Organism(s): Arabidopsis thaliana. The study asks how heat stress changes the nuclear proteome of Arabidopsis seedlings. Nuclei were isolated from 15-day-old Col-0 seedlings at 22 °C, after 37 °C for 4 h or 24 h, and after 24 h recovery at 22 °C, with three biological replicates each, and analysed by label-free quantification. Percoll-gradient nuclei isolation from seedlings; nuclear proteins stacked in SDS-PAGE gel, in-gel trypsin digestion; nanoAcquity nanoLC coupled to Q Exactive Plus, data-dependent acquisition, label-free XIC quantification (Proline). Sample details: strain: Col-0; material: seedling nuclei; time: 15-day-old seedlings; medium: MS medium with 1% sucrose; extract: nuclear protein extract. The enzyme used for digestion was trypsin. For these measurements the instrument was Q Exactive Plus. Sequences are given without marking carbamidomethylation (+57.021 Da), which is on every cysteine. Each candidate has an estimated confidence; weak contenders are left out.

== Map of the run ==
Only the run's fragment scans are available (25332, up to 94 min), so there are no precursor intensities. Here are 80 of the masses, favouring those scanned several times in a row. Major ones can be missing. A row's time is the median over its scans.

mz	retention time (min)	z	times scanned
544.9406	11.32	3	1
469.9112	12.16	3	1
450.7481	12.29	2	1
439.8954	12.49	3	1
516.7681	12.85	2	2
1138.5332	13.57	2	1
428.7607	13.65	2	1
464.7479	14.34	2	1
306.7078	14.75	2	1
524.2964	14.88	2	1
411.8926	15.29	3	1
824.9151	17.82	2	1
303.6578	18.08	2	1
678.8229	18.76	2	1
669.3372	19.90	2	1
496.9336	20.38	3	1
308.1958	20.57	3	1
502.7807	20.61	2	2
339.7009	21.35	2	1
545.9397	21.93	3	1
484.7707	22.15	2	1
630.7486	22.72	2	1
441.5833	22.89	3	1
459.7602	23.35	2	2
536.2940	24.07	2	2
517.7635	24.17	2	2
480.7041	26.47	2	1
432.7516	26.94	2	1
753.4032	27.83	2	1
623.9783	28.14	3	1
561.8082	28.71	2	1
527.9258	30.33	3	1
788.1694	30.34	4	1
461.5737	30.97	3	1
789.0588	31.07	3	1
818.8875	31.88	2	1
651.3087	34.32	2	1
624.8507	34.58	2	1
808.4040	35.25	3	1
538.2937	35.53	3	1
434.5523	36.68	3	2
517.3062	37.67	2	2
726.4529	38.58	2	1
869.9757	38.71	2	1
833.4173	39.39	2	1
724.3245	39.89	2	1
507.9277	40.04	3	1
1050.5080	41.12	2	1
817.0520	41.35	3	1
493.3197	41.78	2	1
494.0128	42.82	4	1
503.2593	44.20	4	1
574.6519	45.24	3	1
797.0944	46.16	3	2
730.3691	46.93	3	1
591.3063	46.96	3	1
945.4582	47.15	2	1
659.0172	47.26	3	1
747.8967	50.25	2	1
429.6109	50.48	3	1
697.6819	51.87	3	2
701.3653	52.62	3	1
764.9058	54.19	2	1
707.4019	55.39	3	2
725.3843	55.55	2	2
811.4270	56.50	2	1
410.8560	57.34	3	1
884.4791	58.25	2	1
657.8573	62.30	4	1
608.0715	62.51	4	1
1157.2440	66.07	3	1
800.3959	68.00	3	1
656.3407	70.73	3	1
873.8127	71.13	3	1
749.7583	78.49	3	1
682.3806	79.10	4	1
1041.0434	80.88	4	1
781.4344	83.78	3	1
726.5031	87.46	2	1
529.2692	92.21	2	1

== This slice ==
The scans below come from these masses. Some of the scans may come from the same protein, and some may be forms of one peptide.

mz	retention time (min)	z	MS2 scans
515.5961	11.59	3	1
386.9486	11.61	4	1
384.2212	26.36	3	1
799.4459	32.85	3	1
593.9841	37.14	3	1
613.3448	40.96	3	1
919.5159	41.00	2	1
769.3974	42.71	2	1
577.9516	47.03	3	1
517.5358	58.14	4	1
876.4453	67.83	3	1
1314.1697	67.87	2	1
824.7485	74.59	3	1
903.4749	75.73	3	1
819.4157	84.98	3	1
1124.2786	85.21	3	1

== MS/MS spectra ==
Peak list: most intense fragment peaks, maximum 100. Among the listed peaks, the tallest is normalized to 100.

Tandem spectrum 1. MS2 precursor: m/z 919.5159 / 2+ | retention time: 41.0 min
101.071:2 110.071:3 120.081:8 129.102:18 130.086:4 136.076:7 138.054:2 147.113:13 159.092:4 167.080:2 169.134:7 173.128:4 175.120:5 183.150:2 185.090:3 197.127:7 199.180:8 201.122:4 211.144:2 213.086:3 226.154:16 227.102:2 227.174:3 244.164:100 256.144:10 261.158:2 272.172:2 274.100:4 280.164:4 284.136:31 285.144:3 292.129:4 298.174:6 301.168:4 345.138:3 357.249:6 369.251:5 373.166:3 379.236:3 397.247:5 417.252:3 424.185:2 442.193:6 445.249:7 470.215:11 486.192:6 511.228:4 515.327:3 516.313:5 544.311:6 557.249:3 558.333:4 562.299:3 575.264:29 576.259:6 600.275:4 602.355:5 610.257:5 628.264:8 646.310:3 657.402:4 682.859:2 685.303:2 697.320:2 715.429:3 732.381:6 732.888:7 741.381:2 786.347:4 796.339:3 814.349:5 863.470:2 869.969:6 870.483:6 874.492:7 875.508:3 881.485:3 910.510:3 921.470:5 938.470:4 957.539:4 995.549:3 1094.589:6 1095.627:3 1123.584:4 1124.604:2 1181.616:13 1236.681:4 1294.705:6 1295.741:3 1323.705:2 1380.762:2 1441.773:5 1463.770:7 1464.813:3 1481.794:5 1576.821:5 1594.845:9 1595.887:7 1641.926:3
Candidates, best first:
- VPSLFLSHNQLSGTIPK 99%
Protein: Polygalacturonase inhibitor 2 (PGIP2, Q9M5J8)
Explained peaks: 101.071 = imm(Q), 110.071 = imm(H), 120.081 = imm(F), 129.102 = y1-H2O, 130.086 = y1-NH3, 147.113 = y1, 167.080 = internal PS-H2O, 169.134 = a2, 173.128 = internal SL-CO, 183.150 = internal IP-CO, 185.090 = internal PS, 197.127 = b2, 201.122 = internal SL, 211.144 = internal IP, 226.154 = y2-H2O, 244.164 = y2, 261.158 = internal LF, 280.164 = internal PSL-H2O, 298.174 = internal PSL, 357.249 = y3, 369.251 = a4, 379.236 = b4-H2O, 397.247 = b4, 515.327 = y5, 516.313 = a5, 544.311 = b5, 562.299 = b10(2+), 602.355 = y6, 657.402 = b6, 715.429 = y7, 732.381 = b14-H2O(2+), 732.888 = b14-NH3(2+), 741.381 = b14(2+), 863.470 = b8-H2O, 869.969 = y16(2+), 881.485 = b8, 910.510 = prec-H2O(2+), 957.539 = y9, 995.549 = b9, 1094.589 = y10, 1123.584 = b10, 1181.616 = y11, 1236.681 = b11, 1294.705 = y12, 1323.705 = b12, 1441.773 = y13, 1463.770 = b14-H2O, 1481.794 = b14, 1576.821 = b15-H2O, 1594.845 = b15, 1641.926 = y15

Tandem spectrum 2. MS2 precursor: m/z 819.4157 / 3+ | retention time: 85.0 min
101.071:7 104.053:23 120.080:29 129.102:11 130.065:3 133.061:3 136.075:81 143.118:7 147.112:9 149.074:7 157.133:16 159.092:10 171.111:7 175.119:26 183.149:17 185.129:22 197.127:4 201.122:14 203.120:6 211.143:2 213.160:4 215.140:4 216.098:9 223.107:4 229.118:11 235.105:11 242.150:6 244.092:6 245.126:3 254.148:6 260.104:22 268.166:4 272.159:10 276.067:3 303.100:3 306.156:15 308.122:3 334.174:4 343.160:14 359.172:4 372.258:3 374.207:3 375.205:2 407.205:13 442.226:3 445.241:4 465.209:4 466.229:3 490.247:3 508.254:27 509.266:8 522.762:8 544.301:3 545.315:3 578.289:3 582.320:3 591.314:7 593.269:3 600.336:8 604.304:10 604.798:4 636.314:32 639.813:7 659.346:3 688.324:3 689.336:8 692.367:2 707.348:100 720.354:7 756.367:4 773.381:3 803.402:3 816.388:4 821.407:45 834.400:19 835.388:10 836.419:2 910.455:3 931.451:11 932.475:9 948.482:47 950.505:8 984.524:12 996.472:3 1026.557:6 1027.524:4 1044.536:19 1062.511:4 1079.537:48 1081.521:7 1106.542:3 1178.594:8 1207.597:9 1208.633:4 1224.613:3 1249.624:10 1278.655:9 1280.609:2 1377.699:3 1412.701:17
Candidates, best first:
- LASYGVENPIYAVMQLAQTTMR 99%
Protein: hypothetical protein (AT9943_LOCUS22123, A0A5S9YDZ2)
Explained peaks: 101.071 = imm(Q), 104.053 = imm(M), 136.075 = imm(Y), 143.118 = internal AV-CO, 157.133 = a2, 171.111 = internal AV, 175.119 = y1, 183.149 = internal PI-CO, 185.129 = b2, 201.122 = internal VE-CO, 211.143 = internal PI, 216.098 = internal EN-CO, 229.118 = internal VE, 242.150 = internal QL, 244.092 = internal EN, 254.148 = b3-H2O, 260.104 = internal MQ, 272.159 = b3, 306.156 = y2, 308.122 = internal SYG, 334.174 = internal YAV, 343.160 = internal VEN, 359.172 = internal VMQ, 374.207 = internal PIY, 407.205 = y3, 445.241 = internal PIYA, 466.229 = y8-NH3(2+), 490.247 = y4-H2O, 508.254 = y4, 591.314 = b6, 636.314 = y5, 689.336 = y6-H2O, 707.348 = y6, 720.354 = b7, 803.402 = y7-NH3, 816.388 = b8-H2O, 834.400 = b8, 931.451 = b9, 948.482 = y8, 1027.524 = b10-NH3, 1044.536 = b10, 1062.511 = y9-NH3, 1079.537 = y9, 1178.594 = y10, 1207.597 = b11, 1249.624 = y11, 1278.655 = b12, 1377.699 = b13, 1412.701 = y12

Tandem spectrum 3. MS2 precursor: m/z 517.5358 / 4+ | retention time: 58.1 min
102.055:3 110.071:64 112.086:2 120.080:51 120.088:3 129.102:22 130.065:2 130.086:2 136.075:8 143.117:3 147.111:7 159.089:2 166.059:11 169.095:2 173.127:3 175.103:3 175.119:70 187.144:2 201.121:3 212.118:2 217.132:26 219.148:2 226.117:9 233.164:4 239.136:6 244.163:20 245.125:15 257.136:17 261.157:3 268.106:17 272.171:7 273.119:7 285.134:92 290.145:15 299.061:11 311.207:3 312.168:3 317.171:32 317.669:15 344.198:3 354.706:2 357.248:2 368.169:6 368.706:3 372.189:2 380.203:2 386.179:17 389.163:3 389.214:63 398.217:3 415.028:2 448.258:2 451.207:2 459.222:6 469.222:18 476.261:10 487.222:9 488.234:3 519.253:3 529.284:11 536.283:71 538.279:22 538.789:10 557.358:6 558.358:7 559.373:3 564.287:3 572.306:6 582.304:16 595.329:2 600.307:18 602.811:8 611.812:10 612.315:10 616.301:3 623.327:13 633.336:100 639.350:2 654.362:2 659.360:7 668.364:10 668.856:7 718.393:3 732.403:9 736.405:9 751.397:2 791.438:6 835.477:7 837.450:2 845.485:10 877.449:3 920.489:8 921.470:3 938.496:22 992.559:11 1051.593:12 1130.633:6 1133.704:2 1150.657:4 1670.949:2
Candidates, best first:
- FHTTLPAGIHFLVPFVDR 99%
Protein: hypothetical protein (AT9943_LOCUS22123, A0A5S9YDZ2)
Explained peaks: 110.071 = imm(H), 112.086 = imm(R-NH3), 120.080 = imm(F), 169.095 = internal PA, 175.119 = y1, 226.117 = internal PAG, 233.164 = internal FL-CO, 257.136 = a2, 261.157 = internal FL, 273.119 = y2-NH3, 285.134 = b2, 290.145 = y2, 317.171 = y5(2+), 344.198 = internal VPF, 368.169 = b3-H2O, 372.189 = y3-NH3, 386.179 = b3, 389.214 = y3, 398.217 = internal IHF, 459.222 = internal PFVD, 469.222 = b4-H2O, 476.261 = internal PAGIH, 487.222 = b4, 519.253 = y4-NH3, 529.284 = b10-H2O(2+), 536.283 = y4, 538.279 = b10(2+), 582.304 = b5-H2O, 600.307 = b5, 602.811 = b11-H2O(2+), 611.812 = b11(2+), 612.315 = b11(2+) isotope, 616.301 = y5-NH3, 623.327 = internal PAGIHF, 633.336 = y5, 659.360 = b12-H2O(2+), 668.364 = b12(2+), 732.403 = y6, 845.485 = y7, 920.489 = b9-H2O, 938.496 = b9, 992.559 = y8

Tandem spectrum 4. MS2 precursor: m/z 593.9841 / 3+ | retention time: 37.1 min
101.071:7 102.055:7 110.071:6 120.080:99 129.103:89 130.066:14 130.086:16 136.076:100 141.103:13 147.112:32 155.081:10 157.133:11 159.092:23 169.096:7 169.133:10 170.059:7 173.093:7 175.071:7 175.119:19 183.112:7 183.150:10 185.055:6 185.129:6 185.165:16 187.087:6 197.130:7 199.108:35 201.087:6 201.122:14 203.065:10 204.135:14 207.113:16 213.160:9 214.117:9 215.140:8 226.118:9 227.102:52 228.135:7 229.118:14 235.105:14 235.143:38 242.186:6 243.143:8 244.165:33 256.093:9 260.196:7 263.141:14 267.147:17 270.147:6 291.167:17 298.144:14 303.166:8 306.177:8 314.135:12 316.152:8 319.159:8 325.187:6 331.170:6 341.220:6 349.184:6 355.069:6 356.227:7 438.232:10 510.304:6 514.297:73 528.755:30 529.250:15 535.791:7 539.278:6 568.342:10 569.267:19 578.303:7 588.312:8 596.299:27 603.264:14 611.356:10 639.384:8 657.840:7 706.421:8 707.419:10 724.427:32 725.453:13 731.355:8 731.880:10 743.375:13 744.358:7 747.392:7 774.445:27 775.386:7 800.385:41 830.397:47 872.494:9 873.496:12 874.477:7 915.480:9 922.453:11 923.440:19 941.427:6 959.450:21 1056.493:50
Candidates, best first:
- NKLTGPIPESFGTFSGK 99%
Protein: Polygalacturonase inhibitor 2 (PGIP2, Q9M5J8)
Explained peaks: 102.055 = imm(E), 120.080 = imm(F), 129.103 = y1-H2O, 130.086 = y1-NH3, 147.112 = y1, 204.135 = y2, 226.118 = b2-NH3, 243.143 = b2, 270.147 = y5(2+), 291.167 = y3, 306.177 = b6(2+), 314.135 = internal PES, 356.227 = b3, 438.232 = y4, 514.297 = b5, 528.755 = y10(2+), 539.278 = y5, 588.312 = prec-NH3(3+), 596.299 = y6, 611.356 = b6, 706.421 = b7-H2O, 707.419 = b7-NH3, 724.427 = b7, 743.375 = y7, 830.397 = y8, 941.427 = y9-H2O, 959.450 = y9, 1056.493 = y10

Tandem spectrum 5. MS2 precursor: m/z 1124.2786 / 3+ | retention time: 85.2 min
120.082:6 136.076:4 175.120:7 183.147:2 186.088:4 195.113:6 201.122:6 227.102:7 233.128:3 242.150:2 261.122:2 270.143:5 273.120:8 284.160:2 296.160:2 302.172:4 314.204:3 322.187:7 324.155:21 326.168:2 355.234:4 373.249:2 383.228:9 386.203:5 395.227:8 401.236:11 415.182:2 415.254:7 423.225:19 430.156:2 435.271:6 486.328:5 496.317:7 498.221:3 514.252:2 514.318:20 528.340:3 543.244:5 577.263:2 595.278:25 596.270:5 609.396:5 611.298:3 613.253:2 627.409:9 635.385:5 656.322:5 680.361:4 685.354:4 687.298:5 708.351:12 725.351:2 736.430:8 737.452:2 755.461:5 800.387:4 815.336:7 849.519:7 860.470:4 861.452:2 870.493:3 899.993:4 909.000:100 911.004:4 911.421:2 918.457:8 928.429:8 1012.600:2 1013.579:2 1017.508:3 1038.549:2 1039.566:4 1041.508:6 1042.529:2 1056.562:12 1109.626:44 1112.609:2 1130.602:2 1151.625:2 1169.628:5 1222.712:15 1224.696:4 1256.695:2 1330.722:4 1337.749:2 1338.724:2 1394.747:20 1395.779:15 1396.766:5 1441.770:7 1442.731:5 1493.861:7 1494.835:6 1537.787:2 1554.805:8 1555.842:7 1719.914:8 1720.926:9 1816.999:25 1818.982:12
Candidates, best first:
- VTSLIIQDGEISGQIPPEVGDLPYLTSLIFR 99%
Protein: Polygalacturonase inhibitor 2 (PGIP2, Q9M5J8)
Explained peaks: 120.082 = imm(F), 136.076 = imm(Y), 175.120 = y1, 186.088 = internal GQ, 195.113 = internal PP, 201.122 = b2, 227.102 = internal PE, 233.128 = internal PY-CO, 242.150 = internal IQ, 261.122 = internal PY, 270.143 = b3-H2O, 273.120 = internal SGQ, 284.160 = internal TSL-H2O, 302.172 = internal TSL, 322.187 = y2, 324.155 = internal PPE, 326.168 = internal PEV, 355.234 = internal IIQ, 383.228 = b4-H2O, 386.203 = internal ISGQ, 401.236 = b4, 415.182 = internal DGEI, 415.254 = internal TSLI, 423.225 = internal PPEV, 430.156 = internal QDGE, 435.271 = y3, 486.328 = a5, 496.317 = b5-H2O, 498.221 = internal PEVGD, 514.318 = b5, 609.396 = b6-H2O, 627.409 = b6, 635.385 = y5, 736.430 = y6, 737.452 = b7-H2O, 755.461 = b7, 849.519 = y7, 860.470 = y15(2+), 870.493 = b8, 899.993 = y16-H2O(2+), 909.000 = y16(2+), 1012.600 = y8, 1038.549 = b10-H2O, 1056.562 = b10, 1109.626 = y9, 1151.625 = b11-H2O, 1169.628 = b11, 1222.712 = y10, 1256.695 = b12, 1337.749 = y11, 1394.747 = y12, 1441.770 = b14, 1493.861 = y13, 1537.787 = b15-NH3, 1719.914 = y15, 1720.926 = y15 isotope, 1816.999 = y16

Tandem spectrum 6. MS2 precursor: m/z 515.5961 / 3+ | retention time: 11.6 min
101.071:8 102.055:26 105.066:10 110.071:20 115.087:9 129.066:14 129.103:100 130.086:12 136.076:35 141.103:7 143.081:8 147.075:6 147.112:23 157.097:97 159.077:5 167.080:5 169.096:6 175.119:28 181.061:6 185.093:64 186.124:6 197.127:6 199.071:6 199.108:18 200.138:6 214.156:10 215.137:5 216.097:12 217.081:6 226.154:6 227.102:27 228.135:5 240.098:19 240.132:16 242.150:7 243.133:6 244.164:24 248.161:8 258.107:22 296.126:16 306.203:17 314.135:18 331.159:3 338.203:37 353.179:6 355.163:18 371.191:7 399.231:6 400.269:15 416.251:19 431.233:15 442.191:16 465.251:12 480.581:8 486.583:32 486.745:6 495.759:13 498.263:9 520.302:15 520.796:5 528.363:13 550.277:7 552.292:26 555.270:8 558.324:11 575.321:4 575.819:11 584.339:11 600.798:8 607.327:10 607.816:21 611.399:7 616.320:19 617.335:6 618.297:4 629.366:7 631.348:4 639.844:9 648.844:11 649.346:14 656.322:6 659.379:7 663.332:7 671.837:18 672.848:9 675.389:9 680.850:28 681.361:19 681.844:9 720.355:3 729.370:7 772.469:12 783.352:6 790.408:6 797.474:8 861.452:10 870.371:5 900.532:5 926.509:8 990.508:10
Candidates, best first:
- SPEQIEADM(ox)KRPK 99%
Protein: ATP-dependent Clp protease proteolytic subunit-related protein 4, chloroplastic (CLPR4, Q8LB10)
Explained peaks: 101.071 = imm(Q), 102.055 = imm(E), 129.103 = y1-H2O, 130.086 = y1-NH3, 147.112 = y1, 157.097 = a2, 167.080 = b2-H2O, 185.093 = b2, 226.154 = y2-H2O, 244.164 = y2, 296.126 = b3-H2O, 306.203 = y5-CH4SO(2+), 314.135 = b3, 338.203 = y5(2+), 353.179 = internal EQI-H2O, 355.163 = internal PEQ, 371.191 = internal EQI, 399.231 = y7-CH4SO(2+), 400.269 = y3, 431.233 = y7(2+), 442.191 = b4, 486.583 = y12(3+), 486.745 = y8-H2O(2+), 495.759 = y8(2+), 528.363 = y4, 552.292 = y9(2+), 555.270 = b5, 607.327 = y10-H2O(2+), 607.816 = y10-NH3(2+), 611.399 = y5-CH4SO, 616.320 = y10(2+), 648.844 = y11-CH4SO(2+), 649.346 = y11-CH4SO(2+) isotope, 671.837 = y11-H2O(2+), 675.389 = y5, 680.850 = y11(2+), 720.355 = y12-H2O(2+), 729.370 = y12(2+), 861.452 = y7, 870.371 = b8, 990.508 = y8

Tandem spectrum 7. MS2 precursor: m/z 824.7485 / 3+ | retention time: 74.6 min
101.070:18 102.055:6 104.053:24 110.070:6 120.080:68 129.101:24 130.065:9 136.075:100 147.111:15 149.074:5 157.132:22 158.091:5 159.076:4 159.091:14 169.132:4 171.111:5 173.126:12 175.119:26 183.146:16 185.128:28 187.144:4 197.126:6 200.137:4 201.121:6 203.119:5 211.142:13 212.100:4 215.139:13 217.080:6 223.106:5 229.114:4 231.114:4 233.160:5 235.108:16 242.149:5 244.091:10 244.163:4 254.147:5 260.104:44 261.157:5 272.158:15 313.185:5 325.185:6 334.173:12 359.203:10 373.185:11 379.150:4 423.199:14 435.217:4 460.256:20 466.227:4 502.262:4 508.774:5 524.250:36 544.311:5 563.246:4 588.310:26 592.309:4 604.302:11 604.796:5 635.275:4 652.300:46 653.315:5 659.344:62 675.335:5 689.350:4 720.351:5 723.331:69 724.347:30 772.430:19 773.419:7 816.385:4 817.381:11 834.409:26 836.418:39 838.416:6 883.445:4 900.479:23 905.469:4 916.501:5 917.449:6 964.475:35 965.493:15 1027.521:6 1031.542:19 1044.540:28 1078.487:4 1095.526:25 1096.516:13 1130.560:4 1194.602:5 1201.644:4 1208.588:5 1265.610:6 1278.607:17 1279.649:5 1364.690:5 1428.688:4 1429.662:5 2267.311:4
Relative to scan 2, this peptide measures about 16.00 Da heavier. Recurring here: scan 2's b2, b3, b7, b8, b10 and y1. Moved by the same mass: that scan's y3 to 423.199, y4 to 524.250, y5 to 652.300, y6 to 723.331, y8 to 964.475.
Candidates, best first:
- LASYGVENPIYAVMQLAQTTM(ox)R 99%
Protein: hypothetical protein (AT9943_LOCUS22123, A0A5S9YDZ2)
Explained peaks: 101.070 = imm(Q), 102.055 = imm(E), 104.053 = imm(M), 136.075 = imm(Y), 157.132 = a2, 158.091 = y1-NH3, 175.119 = y1, 185.128 = b2, 212.100 = y3(2+), 244.163 = a3, 254.147 = b3-H2O, 272.158 = b3, 313.185 = internal QLA, 325.185 = internal NPI, 334.173 = internal YAV, 359.203 = y3-CH4SO, 373.185 = internal MQL, 423.199 = y3, 435.217 = b4, 524.250 = y4, 544.311 = internal PIYAV, 588.310 = y5-CH4SO, 635.275 = y5-NH3, 652.300 = y5, 659.344 = y6-CH4SO, 720.351 = b7, 723.331 = y6, 772.430 = y7-CH4SO, 816.385 = b8-H2O, 817.381 = b8-NH3, 834.409 = b8, 836.418 = y7, 900.479 = y8-CH4SO, 964.475 = y8, 1027.521 = b10-NH3, 1044.540 = b10, 1078.487 = y9-NH3, 1095.526 = y9, 1194.602 = y10, 1265.610 = y11, 1278.607 = b12, 1364.690 = y12-CH4SO, 1428.688 = y12

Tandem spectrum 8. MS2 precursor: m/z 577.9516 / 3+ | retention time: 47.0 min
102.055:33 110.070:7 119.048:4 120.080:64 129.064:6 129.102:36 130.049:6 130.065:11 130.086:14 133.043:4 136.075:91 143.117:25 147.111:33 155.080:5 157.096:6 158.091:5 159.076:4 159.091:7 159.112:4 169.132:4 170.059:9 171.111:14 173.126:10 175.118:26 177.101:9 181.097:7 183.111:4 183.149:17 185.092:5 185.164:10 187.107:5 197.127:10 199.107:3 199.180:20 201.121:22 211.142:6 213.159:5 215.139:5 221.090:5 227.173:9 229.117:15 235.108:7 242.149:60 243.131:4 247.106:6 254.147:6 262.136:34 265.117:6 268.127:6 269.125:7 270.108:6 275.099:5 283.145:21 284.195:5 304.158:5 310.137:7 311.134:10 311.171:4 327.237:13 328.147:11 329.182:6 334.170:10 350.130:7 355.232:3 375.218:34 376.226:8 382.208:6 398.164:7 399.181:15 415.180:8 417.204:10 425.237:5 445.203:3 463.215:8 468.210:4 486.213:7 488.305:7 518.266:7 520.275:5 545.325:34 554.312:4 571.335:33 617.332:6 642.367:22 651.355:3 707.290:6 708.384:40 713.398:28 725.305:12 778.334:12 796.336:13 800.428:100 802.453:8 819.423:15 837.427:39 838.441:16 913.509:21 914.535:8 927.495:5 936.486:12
Candidates, best first:
- YFSPTEAVEYGIIDK 99%
Protein: ATP-dependent Clp protease proteolytic subunit-related protein 4, chloroplastic (CLPR4, Q8LB10)
Explained peaks: 102.055 = imm(E), 120.080 = imm(F), 129.102 = y1-H2O, 130.086 = y1-NH3, 136.075 = imm(Y), 147.111 = y1, 262.136 = y2, 283.145 = a2, 284.195 = internal GII, 310.137 = internal PTE-H2O, 311.134 = b2, 328.147 = internal PTE, 334.170 = internal YGI, 350.130 = internal EYG, 375.218 = y3, 398.164 = b3, 399.181 = internal PTEA, 415.180 = internal SPTE, 463.215 = internal AVEY, 488.305 = y4, 545.325 = y5, 707.290 = b6-H2O, 708.384 = y6, 725.305 = b6, 778.334 = b7-H2O, 796.336 = b7, 819.423 = y7-H2O, 837.427 = y7, 936.486 = y8

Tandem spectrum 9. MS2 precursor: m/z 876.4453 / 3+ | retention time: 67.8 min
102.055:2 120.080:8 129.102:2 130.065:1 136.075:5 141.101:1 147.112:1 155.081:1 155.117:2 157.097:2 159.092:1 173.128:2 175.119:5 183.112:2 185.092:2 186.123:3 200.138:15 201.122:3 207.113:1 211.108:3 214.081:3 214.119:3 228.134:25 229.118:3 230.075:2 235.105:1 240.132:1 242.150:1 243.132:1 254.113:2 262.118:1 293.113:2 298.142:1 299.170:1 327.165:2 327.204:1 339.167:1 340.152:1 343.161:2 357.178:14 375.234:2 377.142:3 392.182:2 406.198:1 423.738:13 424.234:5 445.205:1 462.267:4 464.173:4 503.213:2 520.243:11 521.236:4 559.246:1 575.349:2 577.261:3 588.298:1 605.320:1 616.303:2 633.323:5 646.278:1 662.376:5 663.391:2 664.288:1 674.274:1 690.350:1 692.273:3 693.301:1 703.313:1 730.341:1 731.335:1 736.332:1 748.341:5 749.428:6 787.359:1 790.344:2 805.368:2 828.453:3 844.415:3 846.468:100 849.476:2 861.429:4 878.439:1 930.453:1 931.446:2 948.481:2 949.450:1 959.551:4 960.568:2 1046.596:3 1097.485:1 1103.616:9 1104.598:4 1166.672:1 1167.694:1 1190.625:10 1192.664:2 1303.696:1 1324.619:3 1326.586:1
Candidates, best first:
- NLEYIDLSFNDLSGSIPSSLSSLR 99%
Protein: Polygalacturonase inhibitor 2 (PGIP2, Q9M5J8)
Explained peaks: 102.055 = imm(E), 120.080 = imm(F), 136.075 = imm(Y), 157.097 = internal PS-CO, 173.128 = internal LS-CO, 175.119 = y1, 183.112 = internal LS-H2O, 185.092 = internal PS, 200.138 = a2, 201.122 = internal LS, 211.108 = b2-NH3, 228.134 = b2, 229.118 = internal ID, 230.075 = internal ND, 243.132 = internal LE, 262.118 = internal FN, 293.113 = internal EY, 339.167 = b3-H2O, 340.152 = b3-NH3, 343.161 = internal NDL, 357.178 = b3, 375.234 = y3, 392.182 = internal YID, 406.198 = internal LEY, 423.738 = y8(2+), 462.267 = y4, 503.213 = b4-NH3, 520.243 = b4, 575.349 = y5, 616.303 = b5-NH3, 633.323 = b5, 662.376 = y6, 730.341 = b6-H2O, 731.335 = b6-NH3, 748.341 = b6, 749.428 = y7, 828.453 = y8-H2O, 844.415 = b7-NH3, 846.468 = y8, 861.429 = b7, 930.453 = b8-H2O, 931.446 = b8-NH3, 948.481 = b8, 959.551 = y9, 1046.596 = y10, 1103.616 = y11, 1190.625 = y12, 1303.696 = y13, 1324.619 = b11

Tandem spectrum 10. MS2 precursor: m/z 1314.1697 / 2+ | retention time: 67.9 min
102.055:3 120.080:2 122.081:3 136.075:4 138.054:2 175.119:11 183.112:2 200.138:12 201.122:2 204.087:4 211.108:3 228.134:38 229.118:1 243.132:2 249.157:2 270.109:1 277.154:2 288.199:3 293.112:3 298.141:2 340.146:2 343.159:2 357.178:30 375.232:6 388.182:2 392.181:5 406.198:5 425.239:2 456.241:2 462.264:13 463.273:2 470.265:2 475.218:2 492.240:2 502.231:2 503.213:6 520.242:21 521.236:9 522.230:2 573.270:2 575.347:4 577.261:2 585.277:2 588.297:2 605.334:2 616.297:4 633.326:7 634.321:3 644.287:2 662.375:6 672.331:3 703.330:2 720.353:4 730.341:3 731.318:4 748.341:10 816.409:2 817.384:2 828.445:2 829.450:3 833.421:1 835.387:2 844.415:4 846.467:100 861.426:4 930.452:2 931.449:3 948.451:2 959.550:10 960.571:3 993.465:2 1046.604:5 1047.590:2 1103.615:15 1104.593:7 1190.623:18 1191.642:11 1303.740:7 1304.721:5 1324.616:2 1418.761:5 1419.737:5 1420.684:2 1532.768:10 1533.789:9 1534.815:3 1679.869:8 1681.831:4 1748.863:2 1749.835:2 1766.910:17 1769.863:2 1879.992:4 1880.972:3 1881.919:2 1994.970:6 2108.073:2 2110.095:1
Same neutral mass as scan 9, at another charge and at about the same time. Shared peaks include that scan's y4, y5, y6, y8, y9, y10, y11 and y12.
Candidates, best first:
- NLEYIDLSFNDLSGSIPSSLSSLR 99%
Protein: Polygalacturonase inhibitor 2 (PGIP2, Q9M5J8)
Explained peaks: 102.055 = imm(E), 120.080 = imm(F), 136.075 = imm(Y), 175.119 = y1, 183.112 = internal LS-H2O, 200.138 = a2, 201.122 = internal LS, 211.108 = b2-NH3, 228.134 = b2, 229.118 = internal ID, 243.132 = internal LE, 249.157 = internal YI-CO, 277.154 = internal YI, 288.199 = y2, 293.112 = internal EY, 340.146 = b3-NH3, 343.159 = internal NDL, 357.178 = b3, 375.232 = y3, 392.181 = internal YID, 406.198 = internal LEY, 462.264 = y4, 502.231 = b4-H2O, 503.213 = b4-NH3, 520.242 = b4, 575.347 = y5, 616.297 = b5-NH3, 633.326 = b5, 662.375 = y6, 720.353 = a6, 730.341 = b6-H2O, 731.318 = b6-NH3, 748.341 = b6, 828.445 = y8-H2O, 829.450 = y8-NH3, 844.415 = b7-NH3, 846.467 = y8, 861.426 = b7, 930.452 = b8-H2O, 931.449 = b8-NH3, 948.451 = b8, 959.550 = y9, 1046.604 = y10, 1103.615 = y11, 1190.623 = y12, 1303.740 = y13, 1324.616 = b11, 1418.761 = y14, 1420.684 = b12-NH3, 1532.768 = y15, 1679.869 = y16, 1748.863 = y17-H2O, 1749.835 = y17-NH3, 1766.910 = y17, 1879.992 = y18, 1994.970 = y19, 2108.073 = y20

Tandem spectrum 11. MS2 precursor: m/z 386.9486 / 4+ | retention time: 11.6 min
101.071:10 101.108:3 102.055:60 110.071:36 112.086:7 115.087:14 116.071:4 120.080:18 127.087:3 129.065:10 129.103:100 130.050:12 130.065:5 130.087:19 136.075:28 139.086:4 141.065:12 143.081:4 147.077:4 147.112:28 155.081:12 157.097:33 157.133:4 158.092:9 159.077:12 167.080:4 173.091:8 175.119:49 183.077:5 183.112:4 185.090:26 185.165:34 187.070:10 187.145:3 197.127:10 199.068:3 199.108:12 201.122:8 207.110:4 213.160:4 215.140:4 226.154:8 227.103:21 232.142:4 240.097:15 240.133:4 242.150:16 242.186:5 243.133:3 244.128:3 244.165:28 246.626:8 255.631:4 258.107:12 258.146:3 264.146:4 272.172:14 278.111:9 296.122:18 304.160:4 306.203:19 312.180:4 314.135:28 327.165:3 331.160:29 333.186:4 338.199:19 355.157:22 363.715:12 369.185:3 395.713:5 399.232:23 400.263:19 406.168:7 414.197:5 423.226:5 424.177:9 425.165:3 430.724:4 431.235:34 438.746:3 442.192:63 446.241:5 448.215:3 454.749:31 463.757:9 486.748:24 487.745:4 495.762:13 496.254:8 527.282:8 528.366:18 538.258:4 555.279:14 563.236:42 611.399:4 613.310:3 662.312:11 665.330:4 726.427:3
The same neutral mass as scan 6, in a different charge state and at about the same time. Recurring here: that scan's b5, y1, y2, y3, y4, y5(2+), y7(2+) and y8(2+).
Candidates, best first:
- SPEQIEADM(ox)KRPK 99%
Protein: ATP-dependent Clp protease proteolytic subunit-related protein 4, chloroplastic (CLPR4, Q8LB10)
Explained peaks: 101.071 = imm(Q), 101.108 = imm(K), 102.055 = imm(E), 112.086 = imm(R-NH3), 129.103 = y1-H2O, 130.087 = y1-NH3, 147.112 = y1, 157.097 = a2, 167.080 = b2-H2O, 185.090 = b2, 226.154 = y2-H2O, 244.165 = y2, 264.146 = y6(3+), 296.122 = b3-H2O, 306.203 = y5-CH4SO(2+), 314.135 = b3, 338.199 = y5(2+), 355.157 = internal PEQ, 363.715 = y6-CH4SO(2+), 395.713 = y6(2+), 399.232 = y7-CH4SO(2+), 400.263 = y3, 414.197 = a4, 424.177 = b4-H2O, 425.165 = b4-NH3, 431.235 = y7(2+), 442.192 = b4, 463.757 = y8-CH4SO(2+), 486.748 = y8-H2O(2+), 495.762 = y8(2+), 527.282 = a5, 528.366 = y4, 538.258 = b5-NH3, 555.279 = b5, 611.399 = y5-CH4SO, 726.427 = y6-CH4SO

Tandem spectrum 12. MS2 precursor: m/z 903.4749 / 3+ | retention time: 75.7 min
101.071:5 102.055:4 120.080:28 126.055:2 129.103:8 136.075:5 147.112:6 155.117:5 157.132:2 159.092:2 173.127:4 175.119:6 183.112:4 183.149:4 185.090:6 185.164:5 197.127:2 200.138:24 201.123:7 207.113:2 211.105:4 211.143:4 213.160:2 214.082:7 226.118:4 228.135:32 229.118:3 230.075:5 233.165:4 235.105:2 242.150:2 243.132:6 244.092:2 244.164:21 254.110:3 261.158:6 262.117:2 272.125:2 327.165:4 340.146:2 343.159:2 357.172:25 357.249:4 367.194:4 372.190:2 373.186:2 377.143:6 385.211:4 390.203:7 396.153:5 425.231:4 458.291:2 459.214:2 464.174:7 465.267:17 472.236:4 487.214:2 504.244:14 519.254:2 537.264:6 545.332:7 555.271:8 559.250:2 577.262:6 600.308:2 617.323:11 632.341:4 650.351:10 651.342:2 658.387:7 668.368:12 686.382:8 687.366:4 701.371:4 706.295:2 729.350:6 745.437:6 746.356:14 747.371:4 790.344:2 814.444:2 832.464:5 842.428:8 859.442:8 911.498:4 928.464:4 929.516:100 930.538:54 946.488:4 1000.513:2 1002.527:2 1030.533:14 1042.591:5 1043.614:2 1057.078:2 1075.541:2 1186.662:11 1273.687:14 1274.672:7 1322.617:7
Candidates, best first:
- NLEFLELSFNDLSGSIPSSLSTLPK 99%
Protein: a variant or close relative of Polygalacturonase inhibitor 2 (PGIP2, Q9M5J8)
Explained peaks: 102.055 = imm(E), 120.080 = imm(F), 129.103 = y1-H2O, 147.112 = y1, 173.127 = internal LS-CO, 183.112 = internal LS-H2O, 183.149 = internal IP-CO, 185.090 = internal PS, 200.138 = a2, 201.123 = internal LS, 207.113 = internal SF-CO, 211.105 = b2-NH3, 211.143 = internal IP, 228.135 = b2, 229.118 = internal DL, 230.075 = internal ND, 233.165 = internal FL-CO, 235.105 = internal SF, 243.132 = internal LE, 244.164 = y2, 254.110 = internal PSS-H2O, 261.158 = internal FL, 262.117 = internal FN, 272.125 = internal PSS, 340.146 = b3-NH3, 343.159 = internal NDL, 357.172 = b3, 357.249 = y3, 377.143 = internal FND, 458.291 = y4, 464.174 = internal SFND, 465.267 = y9(2+), 472.236 = internal PSSLS, 487.214 = b4-NH3, 504.244 = b4, 545.332 = y5, 600.308 = b5-NH3, 617.323 = b5, 729.350 = b6-NH3, 745.437 = y7, 746.356 = b6, 832.464 = y8, 842.428 = b7-NH3, 859.442 = b7, 911.498 = y9-H2O, 928.464 = b8-H2O, 929.516 = y9, 946.488 = b8, 1042.591 = y10, 1075.541 = b9-H2O, 1186.662 = y12, 1273.687 = y13, 1322.617 = b11

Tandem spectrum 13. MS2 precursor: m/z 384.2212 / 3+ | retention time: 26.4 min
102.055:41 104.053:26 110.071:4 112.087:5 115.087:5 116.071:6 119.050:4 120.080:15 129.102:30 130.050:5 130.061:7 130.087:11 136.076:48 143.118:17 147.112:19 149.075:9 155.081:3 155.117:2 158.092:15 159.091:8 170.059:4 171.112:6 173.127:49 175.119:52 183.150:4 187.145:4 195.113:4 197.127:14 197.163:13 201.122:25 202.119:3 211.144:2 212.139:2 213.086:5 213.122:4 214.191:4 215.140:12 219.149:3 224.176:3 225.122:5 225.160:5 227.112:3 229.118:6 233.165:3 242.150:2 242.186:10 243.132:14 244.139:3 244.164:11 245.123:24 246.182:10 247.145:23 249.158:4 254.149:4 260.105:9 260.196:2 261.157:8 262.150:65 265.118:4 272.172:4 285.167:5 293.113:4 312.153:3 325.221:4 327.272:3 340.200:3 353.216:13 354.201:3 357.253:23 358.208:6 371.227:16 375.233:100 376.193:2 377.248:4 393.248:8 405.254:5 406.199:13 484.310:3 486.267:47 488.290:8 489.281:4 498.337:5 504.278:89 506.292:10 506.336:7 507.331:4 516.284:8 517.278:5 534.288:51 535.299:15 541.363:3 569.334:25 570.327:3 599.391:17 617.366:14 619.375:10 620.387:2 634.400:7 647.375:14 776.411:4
Candidates, best first:
- KLEYLELSR 99%
Protein: Polygalacturonase inhibitor 2 (PGIP2, Q9M5J8)
Explained peaks: 102.055 = imm(E), 112.087 = imm(R-NH3), 136.076 = imm(Y), 158.092 = y1-NH3, 173.127 = internal LS-CO, 175.119 = y1, 201.122 = internal LS, 214.191 = a2, 215.140 = internal LE-CO, 224.176 = b2-H2O, 225.122 = internal LE-H2O, 225.160 = b2-NH3, 242.186 = b2, 243.132 = internal LE, 244.139 = y2-H2O, 245.123 = y2-NH3, 262.150 = y2, 265.118 = internal EY-CO, 293.113 = internal EY, 353.216 = b3-H2O, 354.201 = b3-NH3, 358.208 = y3-NH3, 371.227 = b3, 375.233 = y3, 406.199 = internal LEY, 486.267 = y4-H2O, 504.278 = y4, 506.292 = a4, 516.284 = b4-H2O, 534.288 = b4, 617.366 = y5, 619.375 = a5, 647.375 = b5, 776.411 = b6

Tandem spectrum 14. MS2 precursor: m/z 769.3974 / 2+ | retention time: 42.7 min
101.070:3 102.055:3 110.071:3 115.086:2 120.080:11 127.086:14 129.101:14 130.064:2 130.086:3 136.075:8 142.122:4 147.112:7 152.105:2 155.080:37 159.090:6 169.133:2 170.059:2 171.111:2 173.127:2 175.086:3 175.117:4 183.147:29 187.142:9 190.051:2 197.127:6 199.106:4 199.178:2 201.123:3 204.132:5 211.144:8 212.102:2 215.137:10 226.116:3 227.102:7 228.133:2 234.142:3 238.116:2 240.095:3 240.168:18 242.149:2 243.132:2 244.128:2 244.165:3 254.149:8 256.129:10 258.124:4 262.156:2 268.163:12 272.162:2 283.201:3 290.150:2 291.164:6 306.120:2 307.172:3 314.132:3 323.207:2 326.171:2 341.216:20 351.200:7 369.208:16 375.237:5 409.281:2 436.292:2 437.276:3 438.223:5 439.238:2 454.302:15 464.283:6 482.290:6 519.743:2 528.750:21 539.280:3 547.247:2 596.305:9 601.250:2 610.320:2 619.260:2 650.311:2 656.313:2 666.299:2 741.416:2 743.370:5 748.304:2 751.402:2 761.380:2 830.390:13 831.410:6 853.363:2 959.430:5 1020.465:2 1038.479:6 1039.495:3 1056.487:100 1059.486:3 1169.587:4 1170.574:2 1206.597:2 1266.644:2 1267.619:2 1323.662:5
Relative to scan 4, this peptide measures about 242.15 Da lighter. Recurring here: scan 4's y4, y5, y6, y7, y8, y9, y10 and y10(2+). Shifted by that mass: scan 4's b6 to 369.208 (b4 here).
Candidates, best first:
- LTGPIPESFGTFSGK 99%
Protein: Polygalacturonase inhibitor 2 (PGIP2, Q9M5J8)
Explained peaks: 102.055 = imm(E), 120.080 = imm(F), 127.086 = internal GP-CO, 129.101 = y1-H2O, 130.086 = y1-NH3, 147.112 = y1, 155.080 = internal GP, 183.147 = internal PI-CO, 187.142 = a2, 197.127 = b2-H2O, 199.106 = internal PE-CO, 204.132 = y2, 211.144 = internal PI, 215.137 = b2, 227.102 = internal PE, 238.116 = internal TGP-H2O, 244.165 = a3, 254.149 = b3-H2O, 256.129 = internal TGP, 268.163 = internal GPI, 272.162 = b3, 291.164 = y3, 314.132 = internal PES, 341.216 = a4, 351.200 = b4-H2O, 369.208 = b4, 438.223 = y4, 454.302 = a5, 464.283 = b5-H2O, 482.290 = b5, 519.743 = y10-H2O(2+), 528.750 = y10(2+), 539.280 = y5, 596.305 = y6, 743.370 = y7, 830.390 = y8, 959.430 = y9, 1038.479 = y10-H2O, 1056.487 = y10, 1169.587 = y11, 1266.644 = y12, 1323.662 = y13

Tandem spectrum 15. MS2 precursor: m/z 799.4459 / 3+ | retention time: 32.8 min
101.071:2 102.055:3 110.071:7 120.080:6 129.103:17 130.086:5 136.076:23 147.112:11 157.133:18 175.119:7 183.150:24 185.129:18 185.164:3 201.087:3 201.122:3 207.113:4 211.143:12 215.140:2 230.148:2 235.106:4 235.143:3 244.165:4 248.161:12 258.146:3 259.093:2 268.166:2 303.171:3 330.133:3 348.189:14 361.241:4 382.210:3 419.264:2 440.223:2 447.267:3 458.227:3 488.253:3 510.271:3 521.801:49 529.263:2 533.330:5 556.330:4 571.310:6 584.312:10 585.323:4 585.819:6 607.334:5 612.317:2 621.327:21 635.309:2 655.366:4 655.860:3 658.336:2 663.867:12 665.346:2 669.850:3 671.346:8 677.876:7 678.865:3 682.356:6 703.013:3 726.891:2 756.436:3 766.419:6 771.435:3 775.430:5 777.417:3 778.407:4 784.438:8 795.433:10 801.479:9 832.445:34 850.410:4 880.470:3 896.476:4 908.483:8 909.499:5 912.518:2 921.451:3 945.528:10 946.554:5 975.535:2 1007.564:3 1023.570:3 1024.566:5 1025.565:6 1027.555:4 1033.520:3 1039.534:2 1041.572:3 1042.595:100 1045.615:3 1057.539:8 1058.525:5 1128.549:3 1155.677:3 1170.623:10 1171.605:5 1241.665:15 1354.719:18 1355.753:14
Candidates, best first:
- IAYVHSLKEEAIPIGNQTAITK 99%
Protein: hypothetical protein (AT9943_LOCUS22123, A0A5S9YDZ2)
Explained peaks: 101.071 = imm(Q), 102.055 = imm(E), 110.071 = imm(H), 129.103 = y1-H2O, 130.086 = y1-NH3, 136.076 = imm(Y), 147.112 = y1, 157.133 = a2, 183.150 = internal IP-CO, 185.129 = b2, 201.087 = internal EA, 201.122 = internal SL, 207.113 = internal AY-CO, 211.143 = internal IP, 215.140 = internal IT, 230.148 = y2-H2O, 235.106 = internal AY, 248.161 = y2, 258.146 = internal KE, 259.093 = internal EE, 268.166 = internal PIG, 348.189 = b3, 361.241 = y3, 382.210 = internal PIGN, 419.264 = a4, 447.267 = b4, 458.227 = internal KEEA, 510.271 = internal PIGNQ, 521.801 = y10(2+), 533.330 = y5, 584.312 = b5, 585.819 = b10(2+), 612.317 = b11-H2O(2+), 621.327 = b11(2+), 671.346 = b6, 677.876 = b12(2+), 756.436 = a7, 766.419 = b7-H2O, 775.430 = y7, 784.438 = b7, 832.445 = y8, 912.518 = b8, 945.528 = y9, 975.535 = y18(2+), 1023.570 = b9-H2O, 1024.566 = b9-NH3, 1025.565 = y10-NH3, 1041.572 = b9, 1042.595 = y10, 1155.677 = y11, 1170.623 = b10, 1241.665 = b11, 1354.719 = b12, 1355.753 = y13

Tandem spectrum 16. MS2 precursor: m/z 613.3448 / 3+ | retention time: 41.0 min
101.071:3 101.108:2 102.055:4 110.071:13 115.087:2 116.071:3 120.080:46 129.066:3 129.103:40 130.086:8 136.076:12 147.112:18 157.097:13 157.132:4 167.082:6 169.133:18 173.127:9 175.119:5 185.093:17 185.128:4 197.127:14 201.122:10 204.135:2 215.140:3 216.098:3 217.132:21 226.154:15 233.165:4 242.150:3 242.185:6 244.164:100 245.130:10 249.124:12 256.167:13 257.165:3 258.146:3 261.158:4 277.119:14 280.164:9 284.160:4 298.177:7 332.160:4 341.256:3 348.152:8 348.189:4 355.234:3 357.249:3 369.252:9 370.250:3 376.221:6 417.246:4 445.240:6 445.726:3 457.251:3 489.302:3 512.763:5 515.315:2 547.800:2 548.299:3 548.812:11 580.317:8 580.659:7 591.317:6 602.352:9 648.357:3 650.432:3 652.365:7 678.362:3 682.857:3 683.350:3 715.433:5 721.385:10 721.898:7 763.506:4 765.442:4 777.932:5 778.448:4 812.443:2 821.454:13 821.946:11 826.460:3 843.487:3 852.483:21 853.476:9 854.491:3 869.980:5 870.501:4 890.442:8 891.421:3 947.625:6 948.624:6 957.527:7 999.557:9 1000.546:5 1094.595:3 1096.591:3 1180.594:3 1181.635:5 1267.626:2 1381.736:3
Same neutral mass as scan 1, at another charge and at about the same time. Recurring here: scan 1's y3, y5, y6, y7, y9, y10, y11 and y16(2+).
Candidates, best first:
- VPSLFLSHNQLSGTIPK 99%
Protein: Polygalacturonase inhibitor 2 (PGIP2, Q9M5J8)
Explained peaks: 101.071 = imm(Q), 101.108 = imm(K), 110.071 = imm(H), 120.080 = imm(F), 129.103 = y1-H2O, 130.086 = y1-NH3, 147.112 = y1, 169.133 = a2, 197.127 = b2, 226.154 = y2-H2O, 244.164 = y2, 256.167 = a3, 258.146 = internal LSG, 280.164 = internal PSL-H2O, 284.160 = b3, 298.177 = internal PSL, 348.189 = internal SLF, 357.249 = y3, 445.240 = internal PSLF, 515.315 = y5, 547.800 = y10(2+), 580.317 = y16(3+), 591.317 = y11(2+), 602.352 = y6, 715.433 = y7, 721.385 = y13(2+), 777.932 = y14(2+), 812.443 = y15-H2O(2+), 821.454 = y15(2+), 826.460 = y8-NH3, 843.487 = y8, 869.980 = y16(2+), 957.527 = y9, 1094.595 = y10, 1181.635 = y11

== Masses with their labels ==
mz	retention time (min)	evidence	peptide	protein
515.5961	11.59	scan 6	SPEQIEADM(ox)KRPK	CLPR4
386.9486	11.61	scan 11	SPEQIEADM(ox)KRPK	CLPR4
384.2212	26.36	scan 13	KLEYLELSR	PGIP2
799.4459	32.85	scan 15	IAYVHSLKEEAIPIGNQTAITK	hypothetical protein (A0A5S9YDZ2)
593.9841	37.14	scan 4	NKLTGPIPESFGTFSGK	PGIP2
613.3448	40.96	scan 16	VPSLFLSHNQLSGTIPK	PGIP2
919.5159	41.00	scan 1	VPSLFLSHNQLSGTIPK	PGIP2
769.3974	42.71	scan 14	LTGPIPESFGTFSGK	PGIP2
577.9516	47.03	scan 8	YFSPTEAVEYGIIDK	CLPR4
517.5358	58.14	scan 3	FHTTLPAGIHFLVPFVDR	hypothetical protein (A0A5S9YDZ2)
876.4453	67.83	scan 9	NLEYIDLSFNDLSGSIPSSLSSLR	PGIP2
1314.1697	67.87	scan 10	NLEYIDLSFNDLSGSIPSSLSSLR	PGIP2
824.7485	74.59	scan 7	LASYGVENPIYAVMQLAQTTM(ox)R	hypothetical protein (A0A5S9YDZ2)
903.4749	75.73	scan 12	NLEFLELSFNDLSGSIPSSLSTLPK	a variant or close relative of PGIP2
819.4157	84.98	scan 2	LASYGVENPIYAVMQLAQTTMR	hypothetical protein (A0A5S9YDZ2)
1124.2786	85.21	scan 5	VTSLIIQDGEISGQIPPEVGDLPYLTSLIFR	PGIP2

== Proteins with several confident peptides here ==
- Scans 1, 4, 5, 9, 10, 12, 13, 14 and 16: 7 peptides of Polygalacturonase inhibitor 2 (PGIP2, Q9M5J8) or of its close relatives.
- Scans 2, 3, 7 and 15: 3 peptides of hypothetical protein (AT9943_LOCUS22123, A0A5S9YDZ2). These scans cover residues 123-162 and 182-203 of its 401 residues.
- Scans 6, 8 and 11: 2 peptides of ATP-dependent Clp protease proteolytic subunit-related protein 4, chloroplastic (CLPR4, Q8LB10). These scans cover residues 255-282 of its 305 residues.